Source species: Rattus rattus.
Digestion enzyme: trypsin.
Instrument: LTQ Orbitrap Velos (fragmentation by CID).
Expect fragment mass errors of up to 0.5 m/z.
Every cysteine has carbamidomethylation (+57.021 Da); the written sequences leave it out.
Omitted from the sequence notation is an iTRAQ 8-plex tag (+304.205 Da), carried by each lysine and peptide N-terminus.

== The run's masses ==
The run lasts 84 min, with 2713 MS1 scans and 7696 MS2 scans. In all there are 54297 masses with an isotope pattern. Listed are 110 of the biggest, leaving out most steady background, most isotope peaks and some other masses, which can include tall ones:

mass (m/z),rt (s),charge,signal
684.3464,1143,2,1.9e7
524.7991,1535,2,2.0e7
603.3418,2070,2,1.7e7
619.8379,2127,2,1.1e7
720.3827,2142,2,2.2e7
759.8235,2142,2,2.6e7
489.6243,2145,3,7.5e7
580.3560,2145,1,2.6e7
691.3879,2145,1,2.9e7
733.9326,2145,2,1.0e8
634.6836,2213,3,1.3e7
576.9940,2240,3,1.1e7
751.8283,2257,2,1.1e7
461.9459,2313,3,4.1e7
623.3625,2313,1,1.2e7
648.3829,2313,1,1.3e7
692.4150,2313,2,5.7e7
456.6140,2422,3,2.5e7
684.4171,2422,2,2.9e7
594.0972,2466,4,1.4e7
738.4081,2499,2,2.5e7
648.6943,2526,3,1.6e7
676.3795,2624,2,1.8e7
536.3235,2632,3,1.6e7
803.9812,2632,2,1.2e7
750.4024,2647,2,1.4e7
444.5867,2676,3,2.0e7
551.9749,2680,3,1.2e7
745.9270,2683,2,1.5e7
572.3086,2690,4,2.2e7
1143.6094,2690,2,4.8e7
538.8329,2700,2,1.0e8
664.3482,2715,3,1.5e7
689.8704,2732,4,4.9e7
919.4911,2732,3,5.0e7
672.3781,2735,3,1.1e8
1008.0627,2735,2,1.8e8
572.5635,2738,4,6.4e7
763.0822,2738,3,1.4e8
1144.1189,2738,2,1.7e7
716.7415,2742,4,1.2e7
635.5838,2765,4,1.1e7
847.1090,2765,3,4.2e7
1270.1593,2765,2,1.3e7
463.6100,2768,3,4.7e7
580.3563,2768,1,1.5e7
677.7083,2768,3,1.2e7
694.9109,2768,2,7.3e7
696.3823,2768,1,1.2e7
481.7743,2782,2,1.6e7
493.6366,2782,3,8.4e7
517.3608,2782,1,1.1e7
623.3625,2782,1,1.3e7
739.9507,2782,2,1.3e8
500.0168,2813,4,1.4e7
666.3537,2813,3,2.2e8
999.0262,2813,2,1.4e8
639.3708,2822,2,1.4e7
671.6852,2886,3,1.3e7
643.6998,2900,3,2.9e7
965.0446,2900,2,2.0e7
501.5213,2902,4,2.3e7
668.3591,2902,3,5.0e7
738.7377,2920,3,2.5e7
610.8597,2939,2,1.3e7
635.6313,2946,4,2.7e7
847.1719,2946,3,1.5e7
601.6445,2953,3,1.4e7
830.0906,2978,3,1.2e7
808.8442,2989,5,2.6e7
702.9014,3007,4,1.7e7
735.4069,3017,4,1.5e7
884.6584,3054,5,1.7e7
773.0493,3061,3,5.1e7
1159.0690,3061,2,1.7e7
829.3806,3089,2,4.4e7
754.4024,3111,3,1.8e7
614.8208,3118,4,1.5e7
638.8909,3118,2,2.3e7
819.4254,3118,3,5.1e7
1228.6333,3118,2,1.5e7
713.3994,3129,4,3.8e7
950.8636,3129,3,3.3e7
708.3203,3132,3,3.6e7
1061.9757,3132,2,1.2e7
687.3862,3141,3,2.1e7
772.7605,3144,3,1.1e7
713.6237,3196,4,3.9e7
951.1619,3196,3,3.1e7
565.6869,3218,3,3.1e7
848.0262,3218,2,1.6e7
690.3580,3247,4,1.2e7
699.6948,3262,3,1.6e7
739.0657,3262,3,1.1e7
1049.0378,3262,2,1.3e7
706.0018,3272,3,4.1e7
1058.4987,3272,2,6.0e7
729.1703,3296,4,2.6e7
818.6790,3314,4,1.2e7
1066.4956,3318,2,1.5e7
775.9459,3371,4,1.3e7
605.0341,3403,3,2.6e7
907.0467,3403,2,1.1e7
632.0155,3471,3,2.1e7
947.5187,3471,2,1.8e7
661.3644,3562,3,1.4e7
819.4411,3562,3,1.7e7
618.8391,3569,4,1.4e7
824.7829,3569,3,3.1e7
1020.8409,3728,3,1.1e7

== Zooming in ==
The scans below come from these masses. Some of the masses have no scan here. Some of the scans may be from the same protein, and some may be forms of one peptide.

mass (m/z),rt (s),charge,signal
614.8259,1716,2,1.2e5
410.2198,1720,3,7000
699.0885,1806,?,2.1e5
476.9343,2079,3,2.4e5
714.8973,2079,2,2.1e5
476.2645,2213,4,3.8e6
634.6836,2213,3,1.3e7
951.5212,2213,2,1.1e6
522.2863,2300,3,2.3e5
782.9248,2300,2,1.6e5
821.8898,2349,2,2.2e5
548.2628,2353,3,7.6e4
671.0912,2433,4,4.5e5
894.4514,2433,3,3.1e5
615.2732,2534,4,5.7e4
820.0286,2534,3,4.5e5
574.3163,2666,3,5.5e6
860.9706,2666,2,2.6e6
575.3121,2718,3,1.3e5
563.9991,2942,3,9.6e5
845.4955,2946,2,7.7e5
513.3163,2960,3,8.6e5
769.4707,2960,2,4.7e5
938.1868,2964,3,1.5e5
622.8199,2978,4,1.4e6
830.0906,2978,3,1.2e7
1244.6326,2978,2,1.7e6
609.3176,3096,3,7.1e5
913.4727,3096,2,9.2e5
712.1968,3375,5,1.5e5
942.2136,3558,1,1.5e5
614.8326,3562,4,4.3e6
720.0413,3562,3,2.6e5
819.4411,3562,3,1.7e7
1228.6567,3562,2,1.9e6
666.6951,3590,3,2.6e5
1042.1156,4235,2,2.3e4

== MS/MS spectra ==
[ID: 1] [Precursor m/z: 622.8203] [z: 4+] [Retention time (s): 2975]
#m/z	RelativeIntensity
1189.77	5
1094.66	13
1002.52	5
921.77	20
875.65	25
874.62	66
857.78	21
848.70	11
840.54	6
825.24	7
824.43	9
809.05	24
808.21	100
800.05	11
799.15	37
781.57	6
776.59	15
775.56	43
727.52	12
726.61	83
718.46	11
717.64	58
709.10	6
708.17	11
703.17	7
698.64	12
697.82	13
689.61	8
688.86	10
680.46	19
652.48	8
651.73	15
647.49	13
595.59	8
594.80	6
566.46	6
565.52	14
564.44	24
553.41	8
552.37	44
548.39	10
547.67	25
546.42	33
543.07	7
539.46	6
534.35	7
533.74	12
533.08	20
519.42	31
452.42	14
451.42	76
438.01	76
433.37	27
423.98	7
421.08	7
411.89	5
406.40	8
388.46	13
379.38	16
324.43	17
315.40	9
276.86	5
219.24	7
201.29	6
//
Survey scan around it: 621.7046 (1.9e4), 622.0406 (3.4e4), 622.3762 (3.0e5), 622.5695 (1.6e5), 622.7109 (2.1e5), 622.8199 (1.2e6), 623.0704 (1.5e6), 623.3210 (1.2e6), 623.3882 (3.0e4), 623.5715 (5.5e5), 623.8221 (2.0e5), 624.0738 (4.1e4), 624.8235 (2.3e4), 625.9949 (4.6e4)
Assignments: y10²⁺ = 808.21 | y9²⁺ = 726.61 | b5²⁺ = 438.01 | y1 = 451.42 | b5 = 874.62 | y9-H2O²⁺ = 717.64 | y2 = 552.37 | b4 = 775.56 | y10-H2O²⁺ = 799.15 | b2 = 546.42 | b6²⁺ = 519.42 | b1 = 433.37 | b5 13C = 875.65 | y11²⁺ = 857.78 | y12²⁺ = 921.77 | y3 = 680.46 | b3²⁺ = 324.43 | b4 13C = 776.59 | y1 13C = 452.42 | y8²⁺ = 697.82 | b3 = 647.49 | b4²⁺ = 388.46 | b7 = 1094.66 | y11-H2O²⁺ = 848.70 | y8-H2O²⁺ = 688.86 | y2 13C = 553.41 | b9²⁺ = 703.17 | y2-H2O = 534.35 | y6²⁺ = 543.07 | y4 = 840.54 | y2²⁺ = 276.86
Peptide: QITQVYGFYDECQTK (near certain)
Protein: Serine/threonine-protein phosphatase 6 catalytic subunit (Ppp6c, Q64620, Rattus norvegicus)

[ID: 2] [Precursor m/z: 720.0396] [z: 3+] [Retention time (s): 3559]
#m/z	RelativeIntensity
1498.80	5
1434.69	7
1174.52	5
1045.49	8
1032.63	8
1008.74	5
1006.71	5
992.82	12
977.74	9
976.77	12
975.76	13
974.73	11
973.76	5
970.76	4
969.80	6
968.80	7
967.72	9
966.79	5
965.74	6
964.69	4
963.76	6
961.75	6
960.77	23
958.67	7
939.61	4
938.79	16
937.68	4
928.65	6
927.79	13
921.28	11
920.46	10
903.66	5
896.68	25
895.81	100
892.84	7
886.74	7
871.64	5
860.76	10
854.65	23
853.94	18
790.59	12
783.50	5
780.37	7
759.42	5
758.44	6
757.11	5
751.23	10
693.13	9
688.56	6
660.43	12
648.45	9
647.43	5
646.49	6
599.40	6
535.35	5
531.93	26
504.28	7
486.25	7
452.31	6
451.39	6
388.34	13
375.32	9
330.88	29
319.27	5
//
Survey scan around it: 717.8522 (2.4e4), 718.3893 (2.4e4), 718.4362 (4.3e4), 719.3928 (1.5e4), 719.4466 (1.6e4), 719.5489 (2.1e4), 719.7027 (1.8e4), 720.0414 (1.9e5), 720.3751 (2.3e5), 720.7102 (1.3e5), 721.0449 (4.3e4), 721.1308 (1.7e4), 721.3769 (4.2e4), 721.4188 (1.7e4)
Assignments: y5²⁺ = 330.88 | y9²⁺ = 531.93 | b5 = 854.65 | y15²⁺ = 853.94 | y6²⁺ = 388.34 | y8 = 975.76 | b15²⁺ = 992.82 | y5 = 660.43 | b6 = 967.72 | y3 = 375.32 | b6 13C = 968.80 | y4 = 504.28 | b13²⁺ = 892.84 | y6-NH3 = 758.44 | y12²⁺ = 688.56 | b2 = 599.40 | b11 = 1498.80 | y7-NH3 = 871.64 | b4 = 783.50
Peptide: M[Oxidation]FLAALESSLDREAER (near certain)
Protein: Tripartite motif-containing protein 72 (Trim72, A0JPQ4, Rattus norvegicus)

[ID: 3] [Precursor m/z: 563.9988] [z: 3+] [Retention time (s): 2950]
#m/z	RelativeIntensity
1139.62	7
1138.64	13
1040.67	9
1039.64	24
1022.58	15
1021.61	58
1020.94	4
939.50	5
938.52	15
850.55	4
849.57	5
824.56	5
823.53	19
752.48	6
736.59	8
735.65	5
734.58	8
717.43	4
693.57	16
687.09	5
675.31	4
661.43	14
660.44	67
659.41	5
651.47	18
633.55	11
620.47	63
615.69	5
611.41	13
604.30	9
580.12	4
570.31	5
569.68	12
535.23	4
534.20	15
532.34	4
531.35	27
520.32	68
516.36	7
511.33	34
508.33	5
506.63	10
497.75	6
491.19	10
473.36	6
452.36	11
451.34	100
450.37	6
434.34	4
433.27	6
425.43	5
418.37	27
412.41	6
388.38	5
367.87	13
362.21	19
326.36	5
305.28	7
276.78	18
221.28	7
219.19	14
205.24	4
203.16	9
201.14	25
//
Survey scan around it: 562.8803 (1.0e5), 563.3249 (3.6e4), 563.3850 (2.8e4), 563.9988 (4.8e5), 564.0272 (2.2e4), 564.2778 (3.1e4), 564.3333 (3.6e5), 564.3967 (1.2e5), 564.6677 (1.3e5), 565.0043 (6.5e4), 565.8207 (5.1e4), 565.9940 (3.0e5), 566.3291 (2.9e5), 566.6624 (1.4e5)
Assignments: y1 = 451.34 | b6²⁺ = 520.32 | b3 = 660.44 | b8²⁺ = 620.47 | b6-H2O = 1021.61 | b6-H2O²⁺ = 511.33 | b2 = 531.35 | b1 = 418.37 | b6 = 1039.64 | b4 = 823.53 | y2²⁺ = 276.78 | y3 = 651.47 | b5 = 938.52 | b6-H2O 13C = 1022.58 | b3 13C = 661.43 | b7 = 1138.64 | b8-H2O²⁺ = 611.41 | y4-H2O²⁺ = 367.87 | b7²⁺ = 569.68 | y1 13C = 452.36 | b6 13C = 1040.67 | b7 13C = 1139.62 | b4²⁺ = 412.41 | y4 = 752.48 | y1-H2O = 433.27 | b4 13C = 824.56 | b5 13C = 939.50 | y5-H2O = 849.57 | y3²⁺ = 326.36 | b2 13C = 532.34
Peptide: LLEYDTVTK (near certain)
Protein: Adipocyte plasma membrane-associated protein (Apmap, Q7TP48, Rattus norvegicus)

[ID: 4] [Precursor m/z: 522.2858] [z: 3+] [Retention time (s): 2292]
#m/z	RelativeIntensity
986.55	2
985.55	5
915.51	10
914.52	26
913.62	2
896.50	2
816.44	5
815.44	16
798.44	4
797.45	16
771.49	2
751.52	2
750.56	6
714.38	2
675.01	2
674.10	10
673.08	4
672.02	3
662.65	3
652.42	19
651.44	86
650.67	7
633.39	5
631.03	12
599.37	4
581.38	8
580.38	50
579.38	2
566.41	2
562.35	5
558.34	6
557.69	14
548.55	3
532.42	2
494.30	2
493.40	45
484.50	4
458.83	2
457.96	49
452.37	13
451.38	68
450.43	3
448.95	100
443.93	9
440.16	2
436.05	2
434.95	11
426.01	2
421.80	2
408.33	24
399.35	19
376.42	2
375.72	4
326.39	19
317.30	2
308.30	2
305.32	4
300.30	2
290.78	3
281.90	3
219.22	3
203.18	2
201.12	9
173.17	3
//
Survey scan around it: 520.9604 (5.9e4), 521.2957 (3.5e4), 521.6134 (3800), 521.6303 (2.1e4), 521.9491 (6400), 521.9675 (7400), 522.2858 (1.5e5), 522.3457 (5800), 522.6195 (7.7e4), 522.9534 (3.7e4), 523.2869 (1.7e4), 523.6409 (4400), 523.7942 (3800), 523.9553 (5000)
Assignments: b5-H2O²⁺ = 448.95 | y3 = 651.44 | y1 = 451.38 | y2 = 580.38 | b5²⁺ = 457.96 | b6²⁺ = 493.40 | b5 = 914.52 | b4²⁺ = 408.33 | y3²⁺ = 326.39 | y3 13C = 652.42 | b4-H2O²⁺ = 399.35 | b4 = 815.44 | b4-H2O = 797.45 | y7²⁺ or b7²⁺ = 557.69 | b5 13C = 915.51 | y4 = 750.56 | b6 = 985.55 | b4 13C = 816.44 | y2-H2O = 562.35 | y3-H2O = 633.39 | b4-H2O 13C = 798.44 | b2 = 599.37 | y4²⁺ = 375.72 | y2²⁺ = 290.78 | b5-H2O = 896.50 | b6 13C = 986.55 | y4 13C = 751.52 | b3 = 714.38
Peptide: FM[Oxidation]DTVAEK (near certain)
Protein: Clusterin (Clu, P05371, Rattus norvegicus)

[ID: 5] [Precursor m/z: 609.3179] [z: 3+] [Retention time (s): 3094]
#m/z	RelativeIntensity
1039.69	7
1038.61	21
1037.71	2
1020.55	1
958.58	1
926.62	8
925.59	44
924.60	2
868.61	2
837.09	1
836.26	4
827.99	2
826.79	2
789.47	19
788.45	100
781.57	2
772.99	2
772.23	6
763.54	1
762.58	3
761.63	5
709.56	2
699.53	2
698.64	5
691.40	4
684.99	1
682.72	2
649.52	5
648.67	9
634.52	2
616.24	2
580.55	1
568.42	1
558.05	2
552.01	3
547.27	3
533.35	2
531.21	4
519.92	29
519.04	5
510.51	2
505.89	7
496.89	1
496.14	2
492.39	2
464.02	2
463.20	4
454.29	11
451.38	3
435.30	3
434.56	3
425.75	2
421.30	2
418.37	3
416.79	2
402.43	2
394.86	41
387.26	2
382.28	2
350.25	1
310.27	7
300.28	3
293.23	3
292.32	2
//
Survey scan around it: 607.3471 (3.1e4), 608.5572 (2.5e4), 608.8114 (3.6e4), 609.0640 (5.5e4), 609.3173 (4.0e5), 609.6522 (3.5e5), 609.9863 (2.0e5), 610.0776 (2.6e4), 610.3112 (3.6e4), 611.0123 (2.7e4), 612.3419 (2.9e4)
Assignments: y7 = 788.45 | b6 = 925.59 | y7²⁺ = 394.86 | b7²⁺ = 519.92 | b7 = 1038.61 | y7 13C = 789.47 | b6-H2O²⁺ = 454.29 | b9²⁺ = 648.67 | b6 13C = 926.62 | b7 13C = 1039.69 | y6 = 691.40 | y8²⁺ = 451.38 | y4 = 402.43 | b4 = 781.57 | b5 = 868.61 | y9 = 958.58
Peptide: ELSFSGIPCEGGLR (near certain)
Protein: TBC1 domain family, member 13 (Tbc1d13, A0ABK0LAM5, Rattus norvegicus)

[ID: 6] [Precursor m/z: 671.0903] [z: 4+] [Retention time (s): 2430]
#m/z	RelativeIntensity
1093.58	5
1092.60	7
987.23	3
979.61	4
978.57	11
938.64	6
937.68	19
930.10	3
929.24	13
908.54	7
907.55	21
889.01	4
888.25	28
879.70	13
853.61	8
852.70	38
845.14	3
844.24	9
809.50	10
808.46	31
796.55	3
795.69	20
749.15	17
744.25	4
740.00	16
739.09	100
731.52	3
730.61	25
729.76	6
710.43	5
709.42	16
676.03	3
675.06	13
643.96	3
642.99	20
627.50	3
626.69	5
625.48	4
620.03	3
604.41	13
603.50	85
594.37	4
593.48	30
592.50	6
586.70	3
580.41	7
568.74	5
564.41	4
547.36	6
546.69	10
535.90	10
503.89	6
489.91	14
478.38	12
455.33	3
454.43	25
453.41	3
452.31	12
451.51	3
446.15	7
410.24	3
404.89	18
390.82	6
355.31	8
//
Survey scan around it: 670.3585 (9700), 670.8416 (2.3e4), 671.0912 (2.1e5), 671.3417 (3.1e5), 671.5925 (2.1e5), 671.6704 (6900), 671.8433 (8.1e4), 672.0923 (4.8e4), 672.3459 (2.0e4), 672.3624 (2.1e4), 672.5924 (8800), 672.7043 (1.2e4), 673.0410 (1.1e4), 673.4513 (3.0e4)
Assignments: y10²⁺ = 739.09 | b8²⁺ = 603.50 | y12²⁺ = 852.70 | b4 = 808.46 | y8²⁺ = 593.48 | y13²⁺ = 888.25 | b5²⁺ = 454.43 | b5 = 907.55 | y11²⁺ = 795.69 | y14²⁺ = 937.68 | b4²⁺ = 404.89 | b10²⁺ = 749.15 | b3 = 709.42 | b6²⁺ = 489.91 | y9²⁺ = 675.06 | y6²⁺ = 478.38 | b1 = 452.31 | b6 = 978.57 | y7²⁺ = 535.90 | b4 13C = 809.50 | b3²⁺ = 355.31 | b7 = 1092.60 | b2 = 580.41 | b5 13C = 908.54 | b3 13C = 710.43 | b7 13C = 1093.58 | b6 13C = 979.61 | b1 13C = 453.41 | y15²⁺ = 987.23
Peptide: M[Oxidation]QEVVANLQYDDGSGM[Oxidation]KR (near certain)
Protein: DNA damage-binding protein 1 (Ddb1, Q9ESW0, Rattus norvegicus)

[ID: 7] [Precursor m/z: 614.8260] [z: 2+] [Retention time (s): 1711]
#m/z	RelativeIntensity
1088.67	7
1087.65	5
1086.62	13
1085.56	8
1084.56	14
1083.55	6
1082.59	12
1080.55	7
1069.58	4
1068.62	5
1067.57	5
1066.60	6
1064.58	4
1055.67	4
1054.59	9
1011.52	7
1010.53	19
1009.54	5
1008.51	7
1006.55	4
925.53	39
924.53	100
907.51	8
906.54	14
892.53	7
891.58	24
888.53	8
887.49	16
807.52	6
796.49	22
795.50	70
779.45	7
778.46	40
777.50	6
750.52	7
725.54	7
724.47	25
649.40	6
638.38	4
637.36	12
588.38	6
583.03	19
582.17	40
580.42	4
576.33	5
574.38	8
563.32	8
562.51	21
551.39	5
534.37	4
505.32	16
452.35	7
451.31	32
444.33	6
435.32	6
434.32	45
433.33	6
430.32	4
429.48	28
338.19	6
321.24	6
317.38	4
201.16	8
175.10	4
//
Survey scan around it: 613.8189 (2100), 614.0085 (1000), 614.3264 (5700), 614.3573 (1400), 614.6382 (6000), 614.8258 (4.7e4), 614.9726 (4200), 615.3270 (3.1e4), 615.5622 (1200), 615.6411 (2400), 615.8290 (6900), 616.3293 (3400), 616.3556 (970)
Assignments: y7 = 795.50 | b1 = 434.32 | b5 = 778.46 | y3 = 451.31 | y6 = 724.47 | b6 = 891.58 | y7 13C = 796.49 | b2 = 505.32 | y5 = 637.36 | b7 = 1054.59 | b3-H2O = 574.38 | b5 13C = 779.45 | y6 13C = 725.54 | b6 13C = 892.53 | y3 13C = 452.35 | y7-H2O = 777.50 | y2 = 338.19 | b4 = 649.40 | b1 13C = 435.32 | y3-H2O = 433.33 | y2-NH3 = 321.24 | y5 13C = 638.38 | y1 = 175.10 | b7 13C = 1055.67 | y4 = 580.42
Peptide: EASGELYR (near certain)
Protein: Kirre like nephrin family adhesion molecule 3 (Kirrel3, A0A8I5ZQV3, Rattus norvegicus)

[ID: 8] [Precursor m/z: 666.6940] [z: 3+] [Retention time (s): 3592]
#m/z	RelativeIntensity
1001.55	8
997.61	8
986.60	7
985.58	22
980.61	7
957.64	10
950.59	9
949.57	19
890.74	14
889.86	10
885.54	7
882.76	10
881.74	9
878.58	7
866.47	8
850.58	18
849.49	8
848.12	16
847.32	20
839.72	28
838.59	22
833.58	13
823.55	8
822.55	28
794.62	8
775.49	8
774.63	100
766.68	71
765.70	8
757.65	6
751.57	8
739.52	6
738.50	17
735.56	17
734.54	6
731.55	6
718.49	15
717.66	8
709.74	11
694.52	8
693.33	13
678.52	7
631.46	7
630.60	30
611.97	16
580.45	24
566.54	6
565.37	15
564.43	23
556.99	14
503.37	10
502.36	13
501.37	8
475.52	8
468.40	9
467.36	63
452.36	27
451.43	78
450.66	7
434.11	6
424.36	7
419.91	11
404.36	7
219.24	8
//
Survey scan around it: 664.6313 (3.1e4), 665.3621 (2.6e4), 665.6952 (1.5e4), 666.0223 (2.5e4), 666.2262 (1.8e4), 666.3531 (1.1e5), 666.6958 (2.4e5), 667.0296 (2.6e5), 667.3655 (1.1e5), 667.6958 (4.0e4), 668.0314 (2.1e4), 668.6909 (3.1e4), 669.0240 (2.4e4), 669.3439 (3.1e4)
Assignments: none made
Peptide: unknown

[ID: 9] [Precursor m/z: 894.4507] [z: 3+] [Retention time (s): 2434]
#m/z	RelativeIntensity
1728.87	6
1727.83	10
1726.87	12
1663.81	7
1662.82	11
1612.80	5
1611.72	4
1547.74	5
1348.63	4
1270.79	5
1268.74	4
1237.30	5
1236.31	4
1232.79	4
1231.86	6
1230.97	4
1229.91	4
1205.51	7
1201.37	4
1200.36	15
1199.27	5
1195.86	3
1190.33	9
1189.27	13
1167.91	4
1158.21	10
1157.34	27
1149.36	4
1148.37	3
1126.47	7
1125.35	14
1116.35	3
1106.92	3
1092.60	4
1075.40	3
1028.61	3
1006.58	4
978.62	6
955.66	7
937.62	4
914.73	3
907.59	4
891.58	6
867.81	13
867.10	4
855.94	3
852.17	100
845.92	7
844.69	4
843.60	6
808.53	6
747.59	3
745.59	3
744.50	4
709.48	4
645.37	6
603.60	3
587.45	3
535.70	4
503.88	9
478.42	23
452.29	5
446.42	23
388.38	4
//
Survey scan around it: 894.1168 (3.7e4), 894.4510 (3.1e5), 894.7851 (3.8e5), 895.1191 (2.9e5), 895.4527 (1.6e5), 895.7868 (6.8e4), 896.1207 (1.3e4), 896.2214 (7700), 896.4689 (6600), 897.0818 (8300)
Same neutral mass as scan 6, at another charge and at about the same time. Shared peaks include that scan's b1, b3, b4, b5, b6, b7 and y6²⁺.
Assignments: y12²⁺ = 852.17 | y6²⁺ = 478.42 | b12 = 1726.87 | b12 13C = 1727.83 | b4 = 808.53 | b6 = 978.62 | b1 = 452.29 | b5 = 907.59 | b7 = 1092.60 | b3 = 709.48 | y9 = 1348.63
Peptide: M[Oxidation]QEVVANLQYDDGSGM[Oxidation]KR (near certain)
Protein: DNA damage-binding protein 1 (Ddb1, Q9ESW0, Rattus norvegicus)

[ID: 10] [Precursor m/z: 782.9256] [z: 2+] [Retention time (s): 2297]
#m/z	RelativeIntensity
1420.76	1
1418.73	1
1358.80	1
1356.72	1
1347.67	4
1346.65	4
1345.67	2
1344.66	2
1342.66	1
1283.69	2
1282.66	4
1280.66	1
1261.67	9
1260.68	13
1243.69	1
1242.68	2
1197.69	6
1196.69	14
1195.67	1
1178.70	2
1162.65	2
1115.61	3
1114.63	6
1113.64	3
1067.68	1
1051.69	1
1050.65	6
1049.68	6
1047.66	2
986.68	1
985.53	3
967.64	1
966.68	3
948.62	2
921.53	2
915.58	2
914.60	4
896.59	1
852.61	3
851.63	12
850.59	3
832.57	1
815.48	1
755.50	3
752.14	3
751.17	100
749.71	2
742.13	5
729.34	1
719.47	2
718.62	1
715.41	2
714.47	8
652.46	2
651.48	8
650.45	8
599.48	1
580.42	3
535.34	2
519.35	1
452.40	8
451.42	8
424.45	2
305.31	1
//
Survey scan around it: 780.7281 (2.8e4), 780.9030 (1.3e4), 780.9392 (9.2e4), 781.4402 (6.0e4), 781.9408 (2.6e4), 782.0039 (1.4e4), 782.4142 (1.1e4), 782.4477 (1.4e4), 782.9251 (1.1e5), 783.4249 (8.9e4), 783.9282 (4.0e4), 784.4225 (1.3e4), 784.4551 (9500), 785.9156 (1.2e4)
The same neutral mass as scan 4, in a different charge state and at about the same time. Recurring here: scan 4's b3, b4, b5, b6, y1, y2 and y3.
Assignments: y5 = 851.63 | b3 = 714.47 | y1 = 451.42 | y3 = 651.48 | b1 = 452.40 | b7 = 1114.63 | b5 = 914.60 | y5 13C = 852.61 | b6 = 985.53 | y7 = 1113.64 | y6 = 966.68 | y2 = 580.42 | b7 13C = 1115.61 | b3 13C = 715.41 | b5 13C = 915.58 | y3 13C = 652.46 | b6 13C = 986.68 | b4 = 815.48
Peptide: FM[Oxidation]DTVAEK (near certain)
Protein: Clusterin (Clu, P05371, Rattus norvegicus)

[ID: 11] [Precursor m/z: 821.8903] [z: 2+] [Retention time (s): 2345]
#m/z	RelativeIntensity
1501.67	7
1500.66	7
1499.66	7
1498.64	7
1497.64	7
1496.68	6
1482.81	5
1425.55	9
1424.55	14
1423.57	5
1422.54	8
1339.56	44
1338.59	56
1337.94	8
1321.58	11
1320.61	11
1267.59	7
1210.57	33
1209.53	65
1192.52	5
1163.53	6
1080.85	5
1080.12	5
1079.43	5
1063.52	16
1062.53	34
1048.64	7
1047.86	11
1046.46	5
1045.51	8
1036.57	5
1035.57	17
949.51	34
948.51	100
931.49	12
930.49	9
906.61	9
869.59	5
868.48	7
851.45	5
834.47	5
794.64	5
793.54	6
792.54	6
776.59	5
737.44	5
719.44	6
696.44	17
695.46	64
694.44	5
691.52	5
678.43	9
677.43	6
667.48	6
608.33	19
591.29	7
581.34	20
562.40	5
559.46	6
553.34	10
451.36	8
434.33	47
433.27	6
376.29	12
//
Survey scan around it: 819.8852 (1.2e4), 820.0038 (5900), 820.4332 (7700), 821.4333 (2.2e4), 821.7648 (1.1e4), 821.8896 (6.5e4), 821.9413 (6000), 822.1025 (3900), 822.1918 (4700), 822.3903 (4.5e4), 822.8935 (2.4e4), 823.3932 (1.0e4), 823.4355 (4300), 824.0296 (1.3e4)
Assignments: y7 = 948.51 | y9 = 1209.53 | b3 = 695.46 | b1 = 434.33 | y7 13C = 949.51 | y8 = 1062.53 | y9 13C = 1210.57 | b2 = 581.34 | y4 = 608.33 | b6 = 1035.57 | b3 13C = 696.44 | y8 13C = 1063.52 | y2-NH3 = 376.29 | y7-NH3 = 931.49 | a2 = 553.34 | b3-NH3 = 678.43 | y7-H2O = 930.49 | b5 = 906.61 | y8-NH3 = 1045.51 | y4-NH3 = 591.29 | b7 = 1163.53 | b4 = 792.54 | y5-H2O = 719.44 | b3-H2O = 677.43 | a3 = 667.48 | b6 13C = 1036.57 | y6-NH3 = 834.47 | y6 = 851.45 | y9-NH3 = 1192.52 | y5 = 737.44 | y8-NH3 13C = 1046.46
Peptide: EFNPNEQSW[Dioxidation]R (very likely)
Protein: DnaJ (Hsp40) homolog, subfamily A, member 4 (Dnaja4, Q4QR73, Rattus norvegicus)

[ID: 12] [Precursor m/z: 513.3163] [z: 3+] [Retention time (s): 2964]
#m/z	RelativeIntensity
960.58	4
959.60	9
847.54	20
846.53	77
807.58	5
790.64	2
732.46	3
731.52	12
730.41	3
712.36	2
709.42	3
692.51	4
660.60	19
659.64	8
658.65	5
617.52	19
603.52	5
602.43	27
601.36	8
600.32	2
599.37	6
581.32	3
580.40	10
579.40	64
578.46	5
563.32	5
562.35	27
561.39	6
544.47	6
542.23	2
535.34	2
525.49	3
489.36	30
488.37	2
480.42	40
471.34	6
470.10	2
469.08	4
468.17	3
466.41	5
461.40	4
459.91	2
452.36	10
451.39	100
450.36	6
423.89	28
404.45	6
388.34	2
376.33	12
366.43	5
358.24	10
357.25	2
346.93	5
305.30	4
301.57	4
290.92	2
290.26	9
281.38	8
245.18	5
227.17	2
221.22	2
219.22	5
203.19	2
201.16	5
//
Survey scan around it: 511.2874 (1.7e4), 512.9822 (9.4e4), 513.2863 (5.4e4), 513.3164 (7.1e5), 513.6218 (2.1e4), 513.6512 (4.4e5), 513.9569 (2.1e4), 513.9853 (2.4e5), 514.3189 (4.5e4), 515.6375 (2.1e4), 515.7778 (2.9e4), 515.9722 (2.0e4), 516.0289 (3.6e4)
Assignments: y1 = 451.39 | b5 = 846.53 | y2 = 579.40 | b6²⁺ = 480.42 | b2 = 489.36 | b5²⁺ = 423.89 | y2-NH3 = 562.35 | b3 = 602.43 | b5 13C = 847.54 | b4 = 731.52 | b1 = 376.33 | y1 13C = 452.36 | y2 13C = 580.40 | y2²⁺ = 290.26 | b6 = 959.60 | y4²⁺ = 404.45 | b7²⁺ = 544.47 | y2-H2O = 561.39 | y2-NH3 13C = 563.32 | b3 13C = 603.52 | y4 = 807.58 | b6 13C = 960.58 | y3 = 692.51 | a2 = 461.40 | b4 13C = 732.46 | y6²⁺ = 525.49
Peptide: AILEDLQK (near certain)
Protein: Long-chain-fatty-acid--CoA ligase 5 (Acsl5, O88813, Rattus norvegicus)

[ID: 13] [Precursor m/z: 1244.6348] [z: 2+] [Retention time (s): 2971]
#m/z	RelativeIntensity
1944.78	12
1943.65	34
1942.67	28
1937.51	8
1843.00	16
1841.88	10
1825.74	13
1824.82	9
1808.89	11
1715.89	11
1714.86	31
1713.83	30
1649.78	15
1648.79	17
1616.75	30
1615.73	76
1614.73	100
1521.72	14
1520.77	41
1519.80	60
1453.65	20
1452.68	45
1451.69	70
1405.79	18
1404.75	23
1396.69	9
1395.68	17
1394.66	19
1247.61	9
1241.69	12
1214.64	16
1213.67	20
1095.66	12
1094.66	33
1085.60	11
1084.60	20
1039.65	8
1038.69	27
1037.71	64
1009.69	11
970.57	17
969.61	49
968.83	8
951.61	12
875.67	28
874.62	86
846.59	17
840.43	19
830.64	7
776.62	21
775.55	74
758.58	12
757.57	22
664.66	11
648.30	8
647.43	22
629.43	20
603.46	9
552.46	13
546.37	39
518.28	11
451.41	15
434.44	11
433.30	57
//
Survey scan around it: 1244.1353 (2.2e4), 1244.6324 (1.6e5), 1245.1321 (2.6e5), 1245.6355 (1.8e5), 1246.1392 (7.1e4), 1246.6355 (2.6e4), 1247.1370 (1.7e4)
Same neutral mass as scan 1, at another charge and at about the same time. Shared peaks include scan 1's b2, b3, b4, b5, b7, y1, y2 and y4.
Assignments: y10 = 1614.73 | b5 = 874.62 | y10 13C = 1615.73 | b4 = 775.55 | y9 = 1451.69 | b6 = 1037.71 | b10 = 1519.80 | b1 = 433.30 | y5 = 969.61 | y9 13C = 1452.68 | b10 13C = 1520.77 | b2 = 546.37 | b7 = 1094.66 | y11 13C = 1714.86 | y11 = 1713.83 | b5 13C = 875.67 | b6 13C = 1038.69 | b9 = 1404.75 | b3 = 647.43 | b4-H2O = 757.57 | b4 13C = 776.62 | a8 = 1213.67 | b3-H2O = 629.43 | y6 = 1084.60 | y8 = 1394.66 | y4 = 840.43 | b9 13C = 1405.79 | a5 = 846.59 | y8 13C = 1395.68 | y5 13C = 970.57 | b11 = 1648.79 | y1 = 451.41 | b11 13C = 1649.78 | y2 = 552.46 | b8 = 1241.69 | b4-H2O 13C = 758.58 | b7 13C = 1095.66 | b1 13C = 434.44 | y6 13C = 1085.60 | b12 = 1808.89 | a6 = 1009.69 | a2 = 518.28 | y12 = 1841.88 | y7 = 1247.61 | y12-NH3 = 1824.82 | b3 13C = 648.30
Peptide: QITQVYGFYDECQTK (near certain)
Protein: Serine/threonine-protein phosphatase 6 catalytic subunit (Ppp6c, Q64620, Rattus norvegicus)

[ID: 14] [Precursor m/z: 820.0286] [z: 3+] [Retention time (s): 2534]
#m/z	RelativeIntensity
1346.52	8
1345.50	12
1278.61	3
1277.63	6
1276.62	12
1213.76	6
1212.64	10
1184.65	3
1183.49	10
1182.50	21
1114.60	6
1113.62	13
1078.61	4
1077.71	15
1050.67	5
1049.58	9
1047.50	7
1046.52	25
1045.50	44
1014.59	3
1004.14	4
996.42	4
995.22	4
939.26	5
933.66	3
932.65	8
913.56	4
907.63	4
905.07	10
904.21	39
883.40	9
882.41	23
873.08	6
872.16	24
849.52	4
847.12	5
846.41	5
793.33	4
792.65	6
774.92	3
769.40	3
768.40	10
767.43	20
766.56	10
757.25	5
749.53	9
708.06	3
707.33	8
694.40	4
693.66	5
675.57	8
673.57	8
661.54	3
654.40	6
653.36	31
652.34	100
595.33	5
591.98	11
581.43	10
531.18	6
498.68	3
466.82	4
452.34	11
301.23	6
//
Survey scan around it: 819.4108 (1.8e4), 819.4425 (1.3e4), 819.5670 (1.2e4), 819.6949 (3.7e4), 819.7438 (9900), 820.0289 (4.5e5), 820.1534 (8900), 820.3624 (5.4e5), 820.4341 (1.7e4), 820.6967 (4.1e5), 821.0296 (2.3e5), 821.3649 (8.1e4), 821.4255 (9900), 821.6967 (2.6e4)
Assignments: y5 = 652.34 | y8 = 1045.50 | b12²⁺ = 904.21 | y5 13C = 653.36 | y8 13C = 1046.52 | y7 = 882.41 | y9 = 1182.50 | y6 = 767.43 | b7 = 1113.62 | b8 = 1276.62 | y10 = 1345.50 | y9²⁺ = 591.98 | b1 = 452.34 | y9 13C = 1183.49 | b4 = 766.56 | y6 13C = 768.40 | b2 = 581.43 | y7 13C = 883.40 | b4-NH3 = 749.53 | y10 13C = 1346.52 | b9²⁺ = 707.33 | b13²⁺ = 932.65 | y10²⁺ = 673.57 | b7 13C = 1114.60 | b8 13C = 1277.63 | y4 = 595.33 | b11²⁺ = 846.41 | y16²⁺ = 1004.14 | b5 = 913.56 | b6 = 1014.59
Peptide: FEGQM[Oxidation]TVYHYDDGPCYR (near certain)
Protein: Adenylyltransferase and sulfurtransferase MOCS3 (Mocs3, A0ABK0L1R3, Rattus norvegicus)

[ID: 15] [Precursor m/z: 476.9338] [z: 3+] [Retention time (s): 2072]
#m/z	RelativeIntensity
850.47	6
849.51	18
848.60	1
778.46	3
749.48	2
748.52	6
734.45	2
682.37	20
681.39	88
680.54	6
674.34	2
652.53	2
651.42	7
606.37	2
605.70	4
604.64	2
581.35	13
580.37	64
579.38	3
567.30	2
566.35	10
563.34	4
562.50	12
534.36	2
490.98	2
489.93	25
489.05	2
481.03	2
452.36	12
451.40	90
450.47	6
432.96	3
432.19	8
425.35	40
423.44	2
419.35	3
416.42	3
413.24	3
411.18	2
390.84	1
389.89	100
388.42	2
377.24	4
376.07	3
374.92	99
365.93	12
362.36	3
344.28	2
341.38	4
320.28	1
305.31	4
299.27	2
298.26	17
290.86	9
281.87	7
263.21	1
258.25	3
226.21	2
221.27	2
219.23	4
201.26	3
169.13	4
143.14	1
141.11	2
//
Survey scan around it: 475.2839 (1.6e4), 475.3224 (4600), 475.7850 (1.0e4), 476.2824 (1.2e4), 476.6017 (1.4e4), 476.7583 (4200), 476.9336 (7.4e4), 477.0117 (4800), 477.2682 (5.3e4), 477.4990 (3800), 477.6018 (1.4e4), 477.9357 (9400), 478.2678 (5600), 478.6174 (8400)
Assignments: b5²⁺ = 389.89 | y4²⁺ = 374.92 | y1 = 451.40 | b4 = 681.39 | y2 = 580.37 | b6²⁺ = 425.35 | b7²⁺ = 489.93 | b4 13C = 682.37 | b6 = 849.51 | y2 13C = 581.35 | y4-H2O²⁺ = 365.93 | y1 13C = 452.36 | b3 = 566.35 | y2²⁺ = 290.86 | y5²⁺ = 432.19 | y3 = 651.42 | y4 = 748.52 | b6 13C = 850.47 | b4²⁺ = 341.38 | b5 = 778.46 | b1 = 362.36 | b2 = 419.35 | y3 13C = 652.53 | b3 13C = 567.30 | y4 13C = 749.48
Peptide: GGFDPAEK (near certain)
Protein: LIM and senescent cell antigen-like-containing domain protein (RGD1560732_predicted, A6K3T2, Rattus norvegicus)

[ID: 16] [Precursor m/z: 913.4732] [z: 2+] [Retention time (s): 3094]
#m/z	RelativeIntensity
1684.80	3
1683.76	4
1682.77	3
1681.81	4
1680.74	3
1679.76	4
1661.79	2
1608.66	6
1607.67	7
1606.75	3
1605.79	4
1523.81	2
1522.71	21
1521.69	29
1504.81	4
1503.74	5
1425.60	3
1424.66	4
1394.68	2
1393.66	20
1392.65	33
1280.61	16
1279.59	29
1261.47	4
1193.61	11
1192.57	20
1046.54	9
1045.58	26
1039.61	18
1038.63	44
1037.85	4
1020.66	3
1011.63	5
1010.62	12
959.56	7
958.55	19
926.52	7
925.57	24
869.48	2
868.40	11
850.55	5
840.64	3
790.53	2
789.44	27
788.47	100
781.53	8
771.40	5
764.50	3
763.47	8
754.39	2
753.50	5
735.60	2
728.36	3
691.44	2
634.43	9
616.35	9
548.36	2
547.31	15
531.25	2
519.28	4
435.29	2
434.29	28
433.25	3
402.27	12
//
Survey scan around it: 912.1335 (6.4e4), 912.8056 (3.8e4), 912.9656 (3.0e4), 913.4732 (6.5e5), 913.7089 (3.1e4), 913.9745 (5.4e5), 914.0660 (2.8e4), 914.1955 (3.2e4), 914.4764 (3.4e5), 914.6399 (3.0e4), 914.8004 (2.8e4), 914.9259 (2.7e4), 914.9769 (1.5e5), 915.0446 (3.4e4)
The same neutral mass as scan 5, in a different charge state and at about the same time. Recurring here: that scan's b4, b5, b6, b7, y4, y6, y7 and y9.
Assignments: y7 = 788.47 | b7 = 1038.63 | y13 = 1392.65 | y12 = 1279.59 | b1 = 434.29 | y7 13C = 789.44 | y10 = 1045.58 | b6 = 925.57 | y11 = 1192.57 | y13 13C = 1393.66 | y9 = 958.55 | b7 13C = 1039.61 | y12 13C = 1280.61 | b2 = 547.31 | a7 = 1010.62 | y4 = 402.27 | y11 13C = 1193.61 | b5 = 868.40 | y10 13C = 1046.54 | b3 = 634.43 | b3-H2O = 616.35 | b4-H2O = 763.47 | b4 = 781.53 | b6 13C = 926.52 | y9 13C = 959.56 | y7-NH3 = 771.40 | b5-H2O = 850.55 | a4 = 753.50 | b10 = 1424.66 | b7-H2O = 1020.66 | b10 13C = 1425.60 | a5 = 840.64 | b2 13C = 548.36 | y5 = 531.25 | b5 13C = 869.48 | y6 = 691.44 | b1 13C = 435.29
Peptide: ELSFSGIPCEGGLR (near certain)
Protein: TBC1 domain family, member 13 (Tbc1d13, A0ABK0LAM5, Rattus norvegicus)

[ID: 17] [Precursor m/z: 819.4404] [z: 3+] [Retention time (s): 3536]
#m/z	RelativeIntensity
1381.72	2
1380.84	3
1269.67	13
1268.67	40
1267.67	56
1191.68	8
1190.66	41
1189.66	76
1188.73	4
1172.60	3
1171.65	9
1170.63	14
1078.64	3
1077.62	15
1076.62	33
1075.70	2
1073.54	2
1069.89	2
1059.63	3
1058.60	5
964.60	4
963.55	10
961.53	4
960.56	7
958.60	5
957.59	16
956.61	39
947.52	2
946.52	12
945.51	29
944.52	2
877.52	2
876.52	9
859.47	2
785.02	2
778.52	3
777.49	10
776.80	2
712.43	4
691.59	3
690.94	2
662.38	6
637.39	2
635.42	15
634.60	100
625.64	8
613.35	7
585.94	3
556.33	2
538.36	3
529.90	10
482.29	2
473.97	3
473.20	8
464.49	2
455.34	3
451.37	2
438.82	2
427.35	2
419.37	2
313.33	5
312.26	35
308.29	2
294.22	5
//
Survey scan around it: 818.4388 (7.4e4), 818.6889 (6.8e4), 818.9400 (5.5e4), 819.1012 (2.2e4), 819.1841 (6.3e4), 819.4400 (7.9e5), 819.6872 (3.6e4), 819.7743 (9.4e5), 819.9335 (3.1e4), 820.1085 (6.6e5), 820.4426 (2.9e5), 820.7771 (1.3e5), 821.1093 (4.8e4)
Assignments: y11²⁺ = 634.60 | b8 = 1189.66 | y11 = 1267.67 | b8 13C = 1190.66 | y11 13C = 1268.67 | y2 = 312.26 | b7 = 1076.62 | b6-H2O = 945.51 | b7 13C = 1077.62 | y10 = 1170.63 | b4 = 777.49 | b6 = 963.55 | b5 = 876.52 | y11-H2O²⁺ = 625.64 | y8 = 960.56 | y5 = 613.35 | b3 = 662.38 | b7-H2O = 1058.60 | y2-H2O = 294.22 | y6 = 712.43 | b6 13C = 964.60 | y8 13C = 961.53 | y10²⁺ = 585.94 | b4 13C = 778.52 | y12 = 1380.84 | y12²⁺ = 690.94 | b1 = 419.37 | b5 13C = 877.52 | y12 13C = 1381.72 | b5-NH3 = 859.47 | y3 = 427.35 | y9 = 1073.54
Peptide: NNEDVSIIPPLFTVSVDHR (near certain)
Protein: Translocon-associated protein subunit delta (Ssr4, Q07984, Rattus norvegicus)

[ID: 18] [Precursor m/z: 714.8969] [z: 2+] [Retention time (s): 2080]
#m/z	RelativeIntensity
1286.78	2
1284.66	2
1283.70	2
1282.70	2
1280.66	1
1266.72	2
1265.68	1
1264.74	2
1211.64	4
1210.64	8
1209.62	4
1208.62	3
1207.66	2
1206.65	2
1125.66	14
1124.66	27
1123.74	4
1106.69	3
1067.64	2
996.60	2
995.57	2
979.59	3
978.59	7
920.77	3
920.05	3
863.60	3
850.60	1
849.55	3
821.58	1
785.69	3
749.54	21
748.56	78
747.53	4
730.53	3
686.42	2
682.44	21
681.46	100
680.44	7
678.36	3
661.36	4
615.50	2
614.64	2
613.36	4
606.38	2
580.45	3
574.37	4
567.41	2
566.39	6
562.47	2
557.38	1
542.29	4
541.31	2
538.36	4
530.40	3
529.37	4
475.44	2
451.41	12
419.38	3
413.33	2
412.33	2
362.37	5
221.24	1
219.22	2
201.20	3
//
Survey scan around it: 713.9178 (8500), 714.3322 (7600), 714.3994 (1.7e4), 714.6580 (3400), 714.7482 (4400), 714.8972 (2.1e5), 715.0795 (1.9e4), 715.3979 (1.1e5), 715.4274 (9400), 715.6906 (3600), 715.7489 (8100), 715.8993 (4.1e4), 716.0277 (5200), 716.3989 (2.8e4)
Same neutral mass as scan 15, in a different charge state and at about the same time. The peaks in common include that scan's b1, b2, b3, b4, b6, y1, y2 and y4.
Assignments: b4 = 681.46 | y4 = 748.56 | b4 13C = 682.44 | y4 13C = 749.54 | y1 = 451.41 | b7 = 978.59 | b3 = 566.39 | b1 = 362.37 | a3 = 538.36 | b6 = 849.55 | y2 = 580.45 | b2 = 419.38 | y5 = 863.60 | b7 13C = 979.59 | y4-H2O = 730.53 | y7 = 1067.64 | b3 13C = 567.41 | b6 13C = 850.60
Peptide: GGFDPAEK (near certain)
Protein: LIM and senescent cell antigen-like-containing domain protein (RGD1560732_predicted, A6K3T2, Rattus norvegicus)

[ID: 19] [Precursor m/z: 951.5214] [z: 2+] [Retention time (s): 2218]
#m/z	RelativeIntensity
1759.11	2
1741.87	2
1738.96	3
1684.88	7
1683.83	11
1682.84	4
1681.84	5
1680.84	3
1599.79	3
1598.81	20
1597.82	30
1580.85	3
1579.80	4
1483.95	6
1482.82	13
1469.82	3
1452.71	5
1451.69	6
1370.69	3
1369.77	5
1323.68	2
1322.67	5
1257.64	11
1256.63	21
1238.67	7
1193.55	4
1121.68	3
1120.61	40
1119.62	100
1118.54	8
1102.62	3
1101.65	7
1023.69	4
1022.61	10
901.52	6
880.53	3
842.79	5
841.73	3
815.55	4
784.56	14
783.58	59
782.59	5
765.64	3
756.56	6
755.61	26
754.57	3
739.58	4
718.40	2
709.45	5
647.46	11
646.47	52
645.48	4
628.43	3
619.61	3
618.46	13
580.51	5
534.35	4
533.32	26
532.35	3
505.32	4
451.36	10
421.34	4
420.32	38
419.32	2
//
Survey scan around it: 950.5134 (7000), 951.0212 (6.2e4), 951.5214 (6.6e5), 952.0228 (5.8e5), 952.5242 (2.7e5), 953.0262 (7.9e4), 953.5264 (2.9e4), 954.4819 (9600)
Assignments: y7 = 1119.62 | b4 = 783.58 | b3 = 646.47 | y7 13C = 1120.61 | b1 = 420.32 | a4 = 755.61 | b2 = 533.32 | y8 = 1256.63 | b4 13C = 784.56 | a3 = 618.46 | y10 = 1482.82 | y8 13C = 1257.64 | b3 13C = 647.46 | y6 = 1022.61 | y1 = 451.36 | y8-H2O = 1238.67 | y7-H2O = 1101.65 | b10 = 1451.69 | y10 13C = 1483.95 | y9 = 1369.77 | y3 = 709.45 | y2 = 580.51 | b10 13C = 1452.71 | b9 = 1322.67 | b1 13C = 421.34 | b8 = 1193.55 | y6 13C = 1023.69 | a2 = 505.32 | b2 13C = 534.35 | b5 = 880.53 | b3-H2O = 628.43 | y9 13C = 1370.69 | b4-H2O = 765.64 | b9 13C = 1323.68
Peptide: DLLHPSPEEEK (near certain)
Protein: Small ribosomal subunit protein eS27 (Rps27, Q71TY3, Rattus norvegicus)

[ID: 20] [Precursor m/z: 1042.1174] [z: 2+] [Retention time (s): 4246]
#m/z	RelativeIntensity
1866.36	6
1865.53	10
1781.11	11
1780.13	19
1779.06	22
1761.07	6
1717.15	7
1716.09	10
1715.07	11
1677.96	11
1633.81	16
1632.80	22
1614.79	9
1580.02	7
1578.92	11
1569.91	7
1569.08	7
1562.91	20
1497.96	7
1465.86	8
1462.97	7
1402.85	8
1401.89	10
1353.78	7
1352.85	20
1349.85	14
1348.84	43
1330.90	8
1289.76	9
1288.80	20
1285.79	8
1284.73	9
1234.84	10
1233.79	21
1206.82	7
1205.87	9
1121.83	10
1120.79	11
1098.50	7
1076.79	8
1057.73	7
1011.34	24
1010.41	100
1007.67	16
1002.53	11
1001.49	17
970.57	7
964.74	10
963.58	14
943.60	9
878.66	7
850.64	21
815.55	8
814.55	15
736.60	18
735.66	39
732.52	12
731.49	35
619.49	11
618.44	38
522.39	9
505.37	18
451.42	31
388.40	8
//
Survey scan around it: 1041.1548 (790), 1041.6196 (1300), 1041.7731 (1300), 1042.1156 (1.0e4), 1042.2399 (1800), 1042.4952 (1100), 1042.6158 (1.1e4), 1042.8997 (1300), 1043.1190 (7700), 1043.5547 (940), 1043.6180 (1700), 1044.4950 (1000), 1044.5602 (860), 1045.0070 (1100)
Assignments: b9 = 1348.84 | y4 = 735.66 | b3 = 618.44 | b4 = 731.49 | y1 = 451.42 | b12 = 1632.80 | b8 = 1233.79 | y5 or a5 = 850.64 | y9 = 1352.85 | b2 = 505.37 | y4 13C = 736.60 | b6 = 1007.67 | b12 13C = 1633.81 | y6 = 963.58 | b9 13C = 1349.85 | b4 13C = 732.52 | y11 = 1578.92 | b7 = 1120.79 | y12 = 1677.96 | b3 13C = 619.49 | b8 13C = 1234.84 | b7 13C = 1121.83 | y6 13C = 964.74 | y8 = 1205.87 | y2 = 522.39 | b9-H2O = 1330.90 | y10 = 1465.86 | y7 = 1076.79 | y9 13C = 1353.78 | y11 13C = 1580.02 | b10 = 1462.97 | y8 13C = 1206.82 | b5 = 878.66
Peptide: TVLIM[Oxidation]ELIN[Deamidated]NVAK (very likely)
Protein: ATP synthase F(1) complex catalytic subunit beta, mitochondrial (Atp5f1b, P10719, Rattus norvegicus)

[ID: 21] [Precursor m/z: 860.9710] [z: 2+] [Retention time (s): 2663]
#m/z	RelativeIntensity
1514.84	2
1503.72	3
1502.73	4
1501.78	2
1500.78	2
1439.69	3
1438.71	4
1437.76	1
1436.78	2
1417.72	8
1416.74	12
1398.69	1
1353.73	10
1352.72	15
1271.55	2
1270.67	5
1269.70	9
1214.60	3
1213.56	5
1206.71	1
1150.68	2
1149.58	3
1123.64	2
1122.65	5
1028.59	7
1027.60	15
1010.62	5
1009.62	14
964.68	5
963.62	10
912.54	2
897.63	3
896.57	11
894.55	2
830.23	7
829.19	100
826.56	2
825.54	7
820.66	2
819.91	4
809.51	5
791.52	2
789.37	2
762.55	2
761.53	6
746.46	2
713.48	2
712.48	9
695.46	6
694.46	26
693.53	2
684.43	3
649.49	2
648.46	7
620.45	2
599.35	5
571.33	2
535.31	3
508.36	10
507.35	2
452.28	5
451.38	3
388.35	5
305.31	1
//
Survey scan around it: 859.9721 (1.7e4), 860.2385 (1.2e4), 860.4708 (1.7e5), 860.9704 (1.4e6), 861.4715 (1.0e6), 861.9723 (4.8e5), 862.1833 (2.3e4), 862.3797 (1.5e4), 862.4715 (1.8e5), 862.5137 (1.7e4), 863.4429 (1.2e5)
Assignments: y4 or b3-H2O = 694.46 | b6 = 1027.60 | y7 = 1009.62 | y6 = 896.57 | y2 = 508.36 | y9 = 1269.70 | b3 = 712.48 | b6 13C = 1028.59 | b4 = 825.54 | y8 = 1122.65 | b1 = 452.28 | b9 = 1270.67 | y5 = 809.51 | b8 = 1213.56 | b2 = 599.35 | y6 13C = 897.63 | y1 = 451.38 | b8 13C = 1214.60 | a3 = 684.43 | b4 13C = 826.56 | y8 13C = 1123.64 | b3 13C = 713.48 | a2 = 571.33 | b5 = 912.54 | y5-H2O = 791.52 | b5-H2O = 894.55 | b9 13C = 1271.55
Peptide: M[Oxidation]FILSDGEGK (near certain)
Protein: Replication protein A 14 kDa subunit (Rpa3l1, D3ZQ91, Rattus norvegicus)

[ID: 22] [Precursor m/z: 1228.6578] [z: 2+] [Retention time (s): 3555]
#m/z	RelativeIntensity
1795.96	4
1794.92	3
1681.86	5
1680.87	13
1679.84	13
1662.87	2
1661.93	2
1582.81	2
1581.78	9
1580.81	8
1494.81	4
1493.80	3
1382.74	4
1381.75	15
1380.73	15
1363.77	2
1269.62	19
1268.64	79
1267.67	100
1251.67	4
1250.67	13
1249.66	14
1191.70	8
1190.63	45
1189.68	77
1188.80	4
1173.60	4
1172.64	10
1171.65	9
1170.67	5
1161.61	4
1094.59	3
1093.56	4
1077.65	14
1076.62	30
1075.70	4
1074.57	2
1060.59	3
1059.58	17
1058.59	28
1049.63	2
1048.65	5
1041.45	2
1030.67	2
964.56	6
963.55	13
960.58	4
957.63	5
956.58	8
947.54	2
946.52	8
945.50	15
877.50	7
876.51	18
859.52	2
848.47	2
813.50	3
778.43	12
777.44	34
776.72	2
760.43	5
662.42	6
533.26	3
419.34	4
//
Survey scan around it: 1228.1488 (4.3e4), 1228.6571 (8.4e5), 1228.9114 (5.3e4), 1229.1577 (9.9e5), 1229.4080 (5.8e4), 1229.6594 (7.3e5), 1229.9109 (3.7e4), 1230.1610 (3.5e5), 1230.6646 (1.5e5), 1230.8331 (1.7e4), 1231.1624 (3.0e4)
Same neutral mass as scan 17, at another charge and at about the same time. The peaks in common include scan 17's b5, b6, b7, b8, y8, y10, y11 and y12.
Assignments: y11 = 1267.67 | y11 13C = 1268.64 | b8 = 1189.68 | b8 13C = 1190.63 | b4 = 777.44 | b7 = 1076.62 | b7-H2O = 1058.59 | b5 = 876.51 | y12 13C = 1381.75 | y12 = 1380.73 | b6-H2O = 945.50 | y11-H2O = 1249.66 | b7 13C = 1077.65 | b6 = 963.55 | y15 13C = 1680.87 | y15 = 1679.84 | b4 13C = 778.43 | b8-NH3 = 1172.64 | b8-H2O = 1171.65 | y14 13C = 1581.78 | y14 = 1580.81 | b5 13C = 877.50 | b3 = 662.42 | b6 13C = 964.56 | b4-NH3 = 760.43 | y10 = 1170.67 | a7 = 1048.65 | y13 13C = 1494.81 | a8 = 1161.61 | y16 13C = 1795.96 | b8-NH3 13C = 1173.60 | y8 = 960.58 | b1 = 419.34 | y13 = 1493.80 | b2 = 533.26 | y16 = 1794.92 | y7 = 813.50 | b5-NH3 = 859.52 | y15-H2O = 1661.93 | y12-NH3 = 1363.77 | a5 = 848.47
Peptide: NNEDVSIIPPLFTVSVDHR (near certain)
Protein: Translocon-associated protein subunit delta (Ssr4, Q07984, Rattus norvegicus)

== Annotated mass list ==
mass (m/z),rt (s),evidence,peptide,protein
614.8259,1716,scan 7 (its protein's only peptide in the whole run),EASGELYR,Kirrel3 (rests on one peptide)
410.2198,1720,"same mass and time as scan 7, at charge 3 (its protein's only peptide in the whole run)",EASGELYR,Kirrel3 (rests on one peptide)
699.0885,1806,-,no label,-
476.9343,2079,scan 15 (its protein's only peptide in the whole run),GGFDPAEK,LIM and senescent cell antigen-like-containing domain protein (A6K3T2) (rests on one peptide)
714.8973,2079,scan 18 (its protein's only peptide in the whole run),GGFDPAEK,LIM and senescent cell antigen-like-containing domain protein (A6K3T2) (rests on one peptide)
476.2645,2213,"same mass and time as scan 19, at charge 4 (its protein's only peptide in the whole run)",DLLHPSPEEEK,Rps27 (rests on one peptide)
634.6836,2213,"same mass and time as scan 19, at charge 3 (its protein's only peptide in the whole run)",DLLHPSPEEEK,Rps27 (rests on one peptide)
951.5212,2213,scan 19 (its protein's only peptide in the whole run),DLLHPSPEEEK,Rps27 (rests on one peptide)
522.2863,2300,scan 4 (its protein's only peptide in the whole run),FM[Oxidation]DTVAEK,Clu (rests on one peptide)
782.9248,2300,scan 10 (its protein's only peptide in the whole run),FM[Oxidation]DTVAEK,Clu (rests on one peptide)
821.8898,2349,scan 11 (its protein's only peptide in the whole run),EFNPNEQSW[Dioxidation]R,Dnaja4 (rests on one peptide)
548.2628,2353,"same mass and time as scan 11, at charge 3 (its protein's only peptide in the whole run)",EFNPNEQSW[Dioxidation]R,Dnaja4 (rests on one peptide)
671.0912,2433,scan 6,M[Oxidation]QEVVANLQYDDGSGM[Oxidation]KR,Ddb1
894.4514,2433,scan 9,M[Oxidation]QEVVANLQYDDGSGM[Oxidation]KR,Ddb1
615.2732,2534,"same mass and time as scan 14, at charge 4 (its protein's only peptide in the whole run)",FEGQM[Oxidation]TVYHYDDGPCYR,Mocs3 (rests on one peptide)
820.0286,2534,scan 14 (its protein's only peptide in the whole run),FEGQM[Oxidation]TVYHYDDGPCYR,Mocs3 (rests on one peptide)
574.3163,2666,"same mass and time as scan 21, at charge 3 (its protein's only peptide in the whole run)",M[Oxidation]FILSDGEGK,Rpa3l1 (rests on one peptide)
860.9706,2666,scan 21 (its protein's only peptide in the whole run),M[Oxidation]FILSDGEGK,Rpa3l1 (rests on one peptide)
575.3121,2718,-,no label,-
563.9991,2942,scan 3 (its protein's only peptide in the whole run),LLEYDTVTK,Apmap (rests on one peptide)
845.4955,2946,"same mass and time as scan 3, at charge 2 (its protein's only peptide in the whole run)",LLEYDTVTK,Apmap (rests on one peptide)
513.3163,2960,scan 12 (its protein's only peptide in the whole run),AILEDLQK,Acsl5 (rests on one peptide)
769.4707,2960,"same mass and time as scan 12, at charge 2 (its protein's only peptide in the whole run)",AILEDLQK,Acsl5 (rests on one peptide)
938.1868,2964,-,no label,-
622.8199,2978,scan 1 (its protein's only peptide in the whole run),QITQVYGFYDECQTK,Ppp6c (rests on one peptide)
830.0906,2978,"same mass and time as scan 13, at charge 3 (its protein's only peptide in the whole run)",QITQVYGFYDECQTK,Ppp6c (rests on one peptide)
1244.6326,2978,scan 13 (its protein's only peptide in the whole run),QITQVYGFYDECQTK,Ppp6c (rests on one peptide)
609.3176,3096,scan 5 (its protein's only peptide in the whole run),ELSFSGIPCEGGLR,Tbc1d13 (rests on one peptide)
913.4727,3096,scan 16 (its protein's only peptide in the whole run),ELSFSGIPCEGGLR,Tbc1d13 (rests on one peptide)
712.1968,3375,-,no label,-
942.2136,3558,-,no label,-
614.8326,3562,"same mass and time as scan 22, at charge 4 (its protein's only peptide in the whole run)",NNEDVSIIPPLFTVSVDHR,Ssr4 (rests on one peptide)
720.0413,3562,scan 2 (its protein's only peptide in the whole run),M[Oxidation]FLAALESSLDREAER,Trim72 (rests on one peptide)
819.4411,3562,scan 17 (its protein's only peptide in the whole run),NNEDVSIIPPLFTVSVDHR,Ssr4 (rests on one peptide)
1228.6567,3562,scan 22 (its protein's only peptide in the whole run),NNEDVSIIPPLFTVSVDHR,Ssr4 (rests on one peptide)
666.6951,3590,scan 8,no label,-
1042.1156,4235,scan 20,TVLIM[Oxidation]ELIN[Deamidated]NVAK,Atp5f1b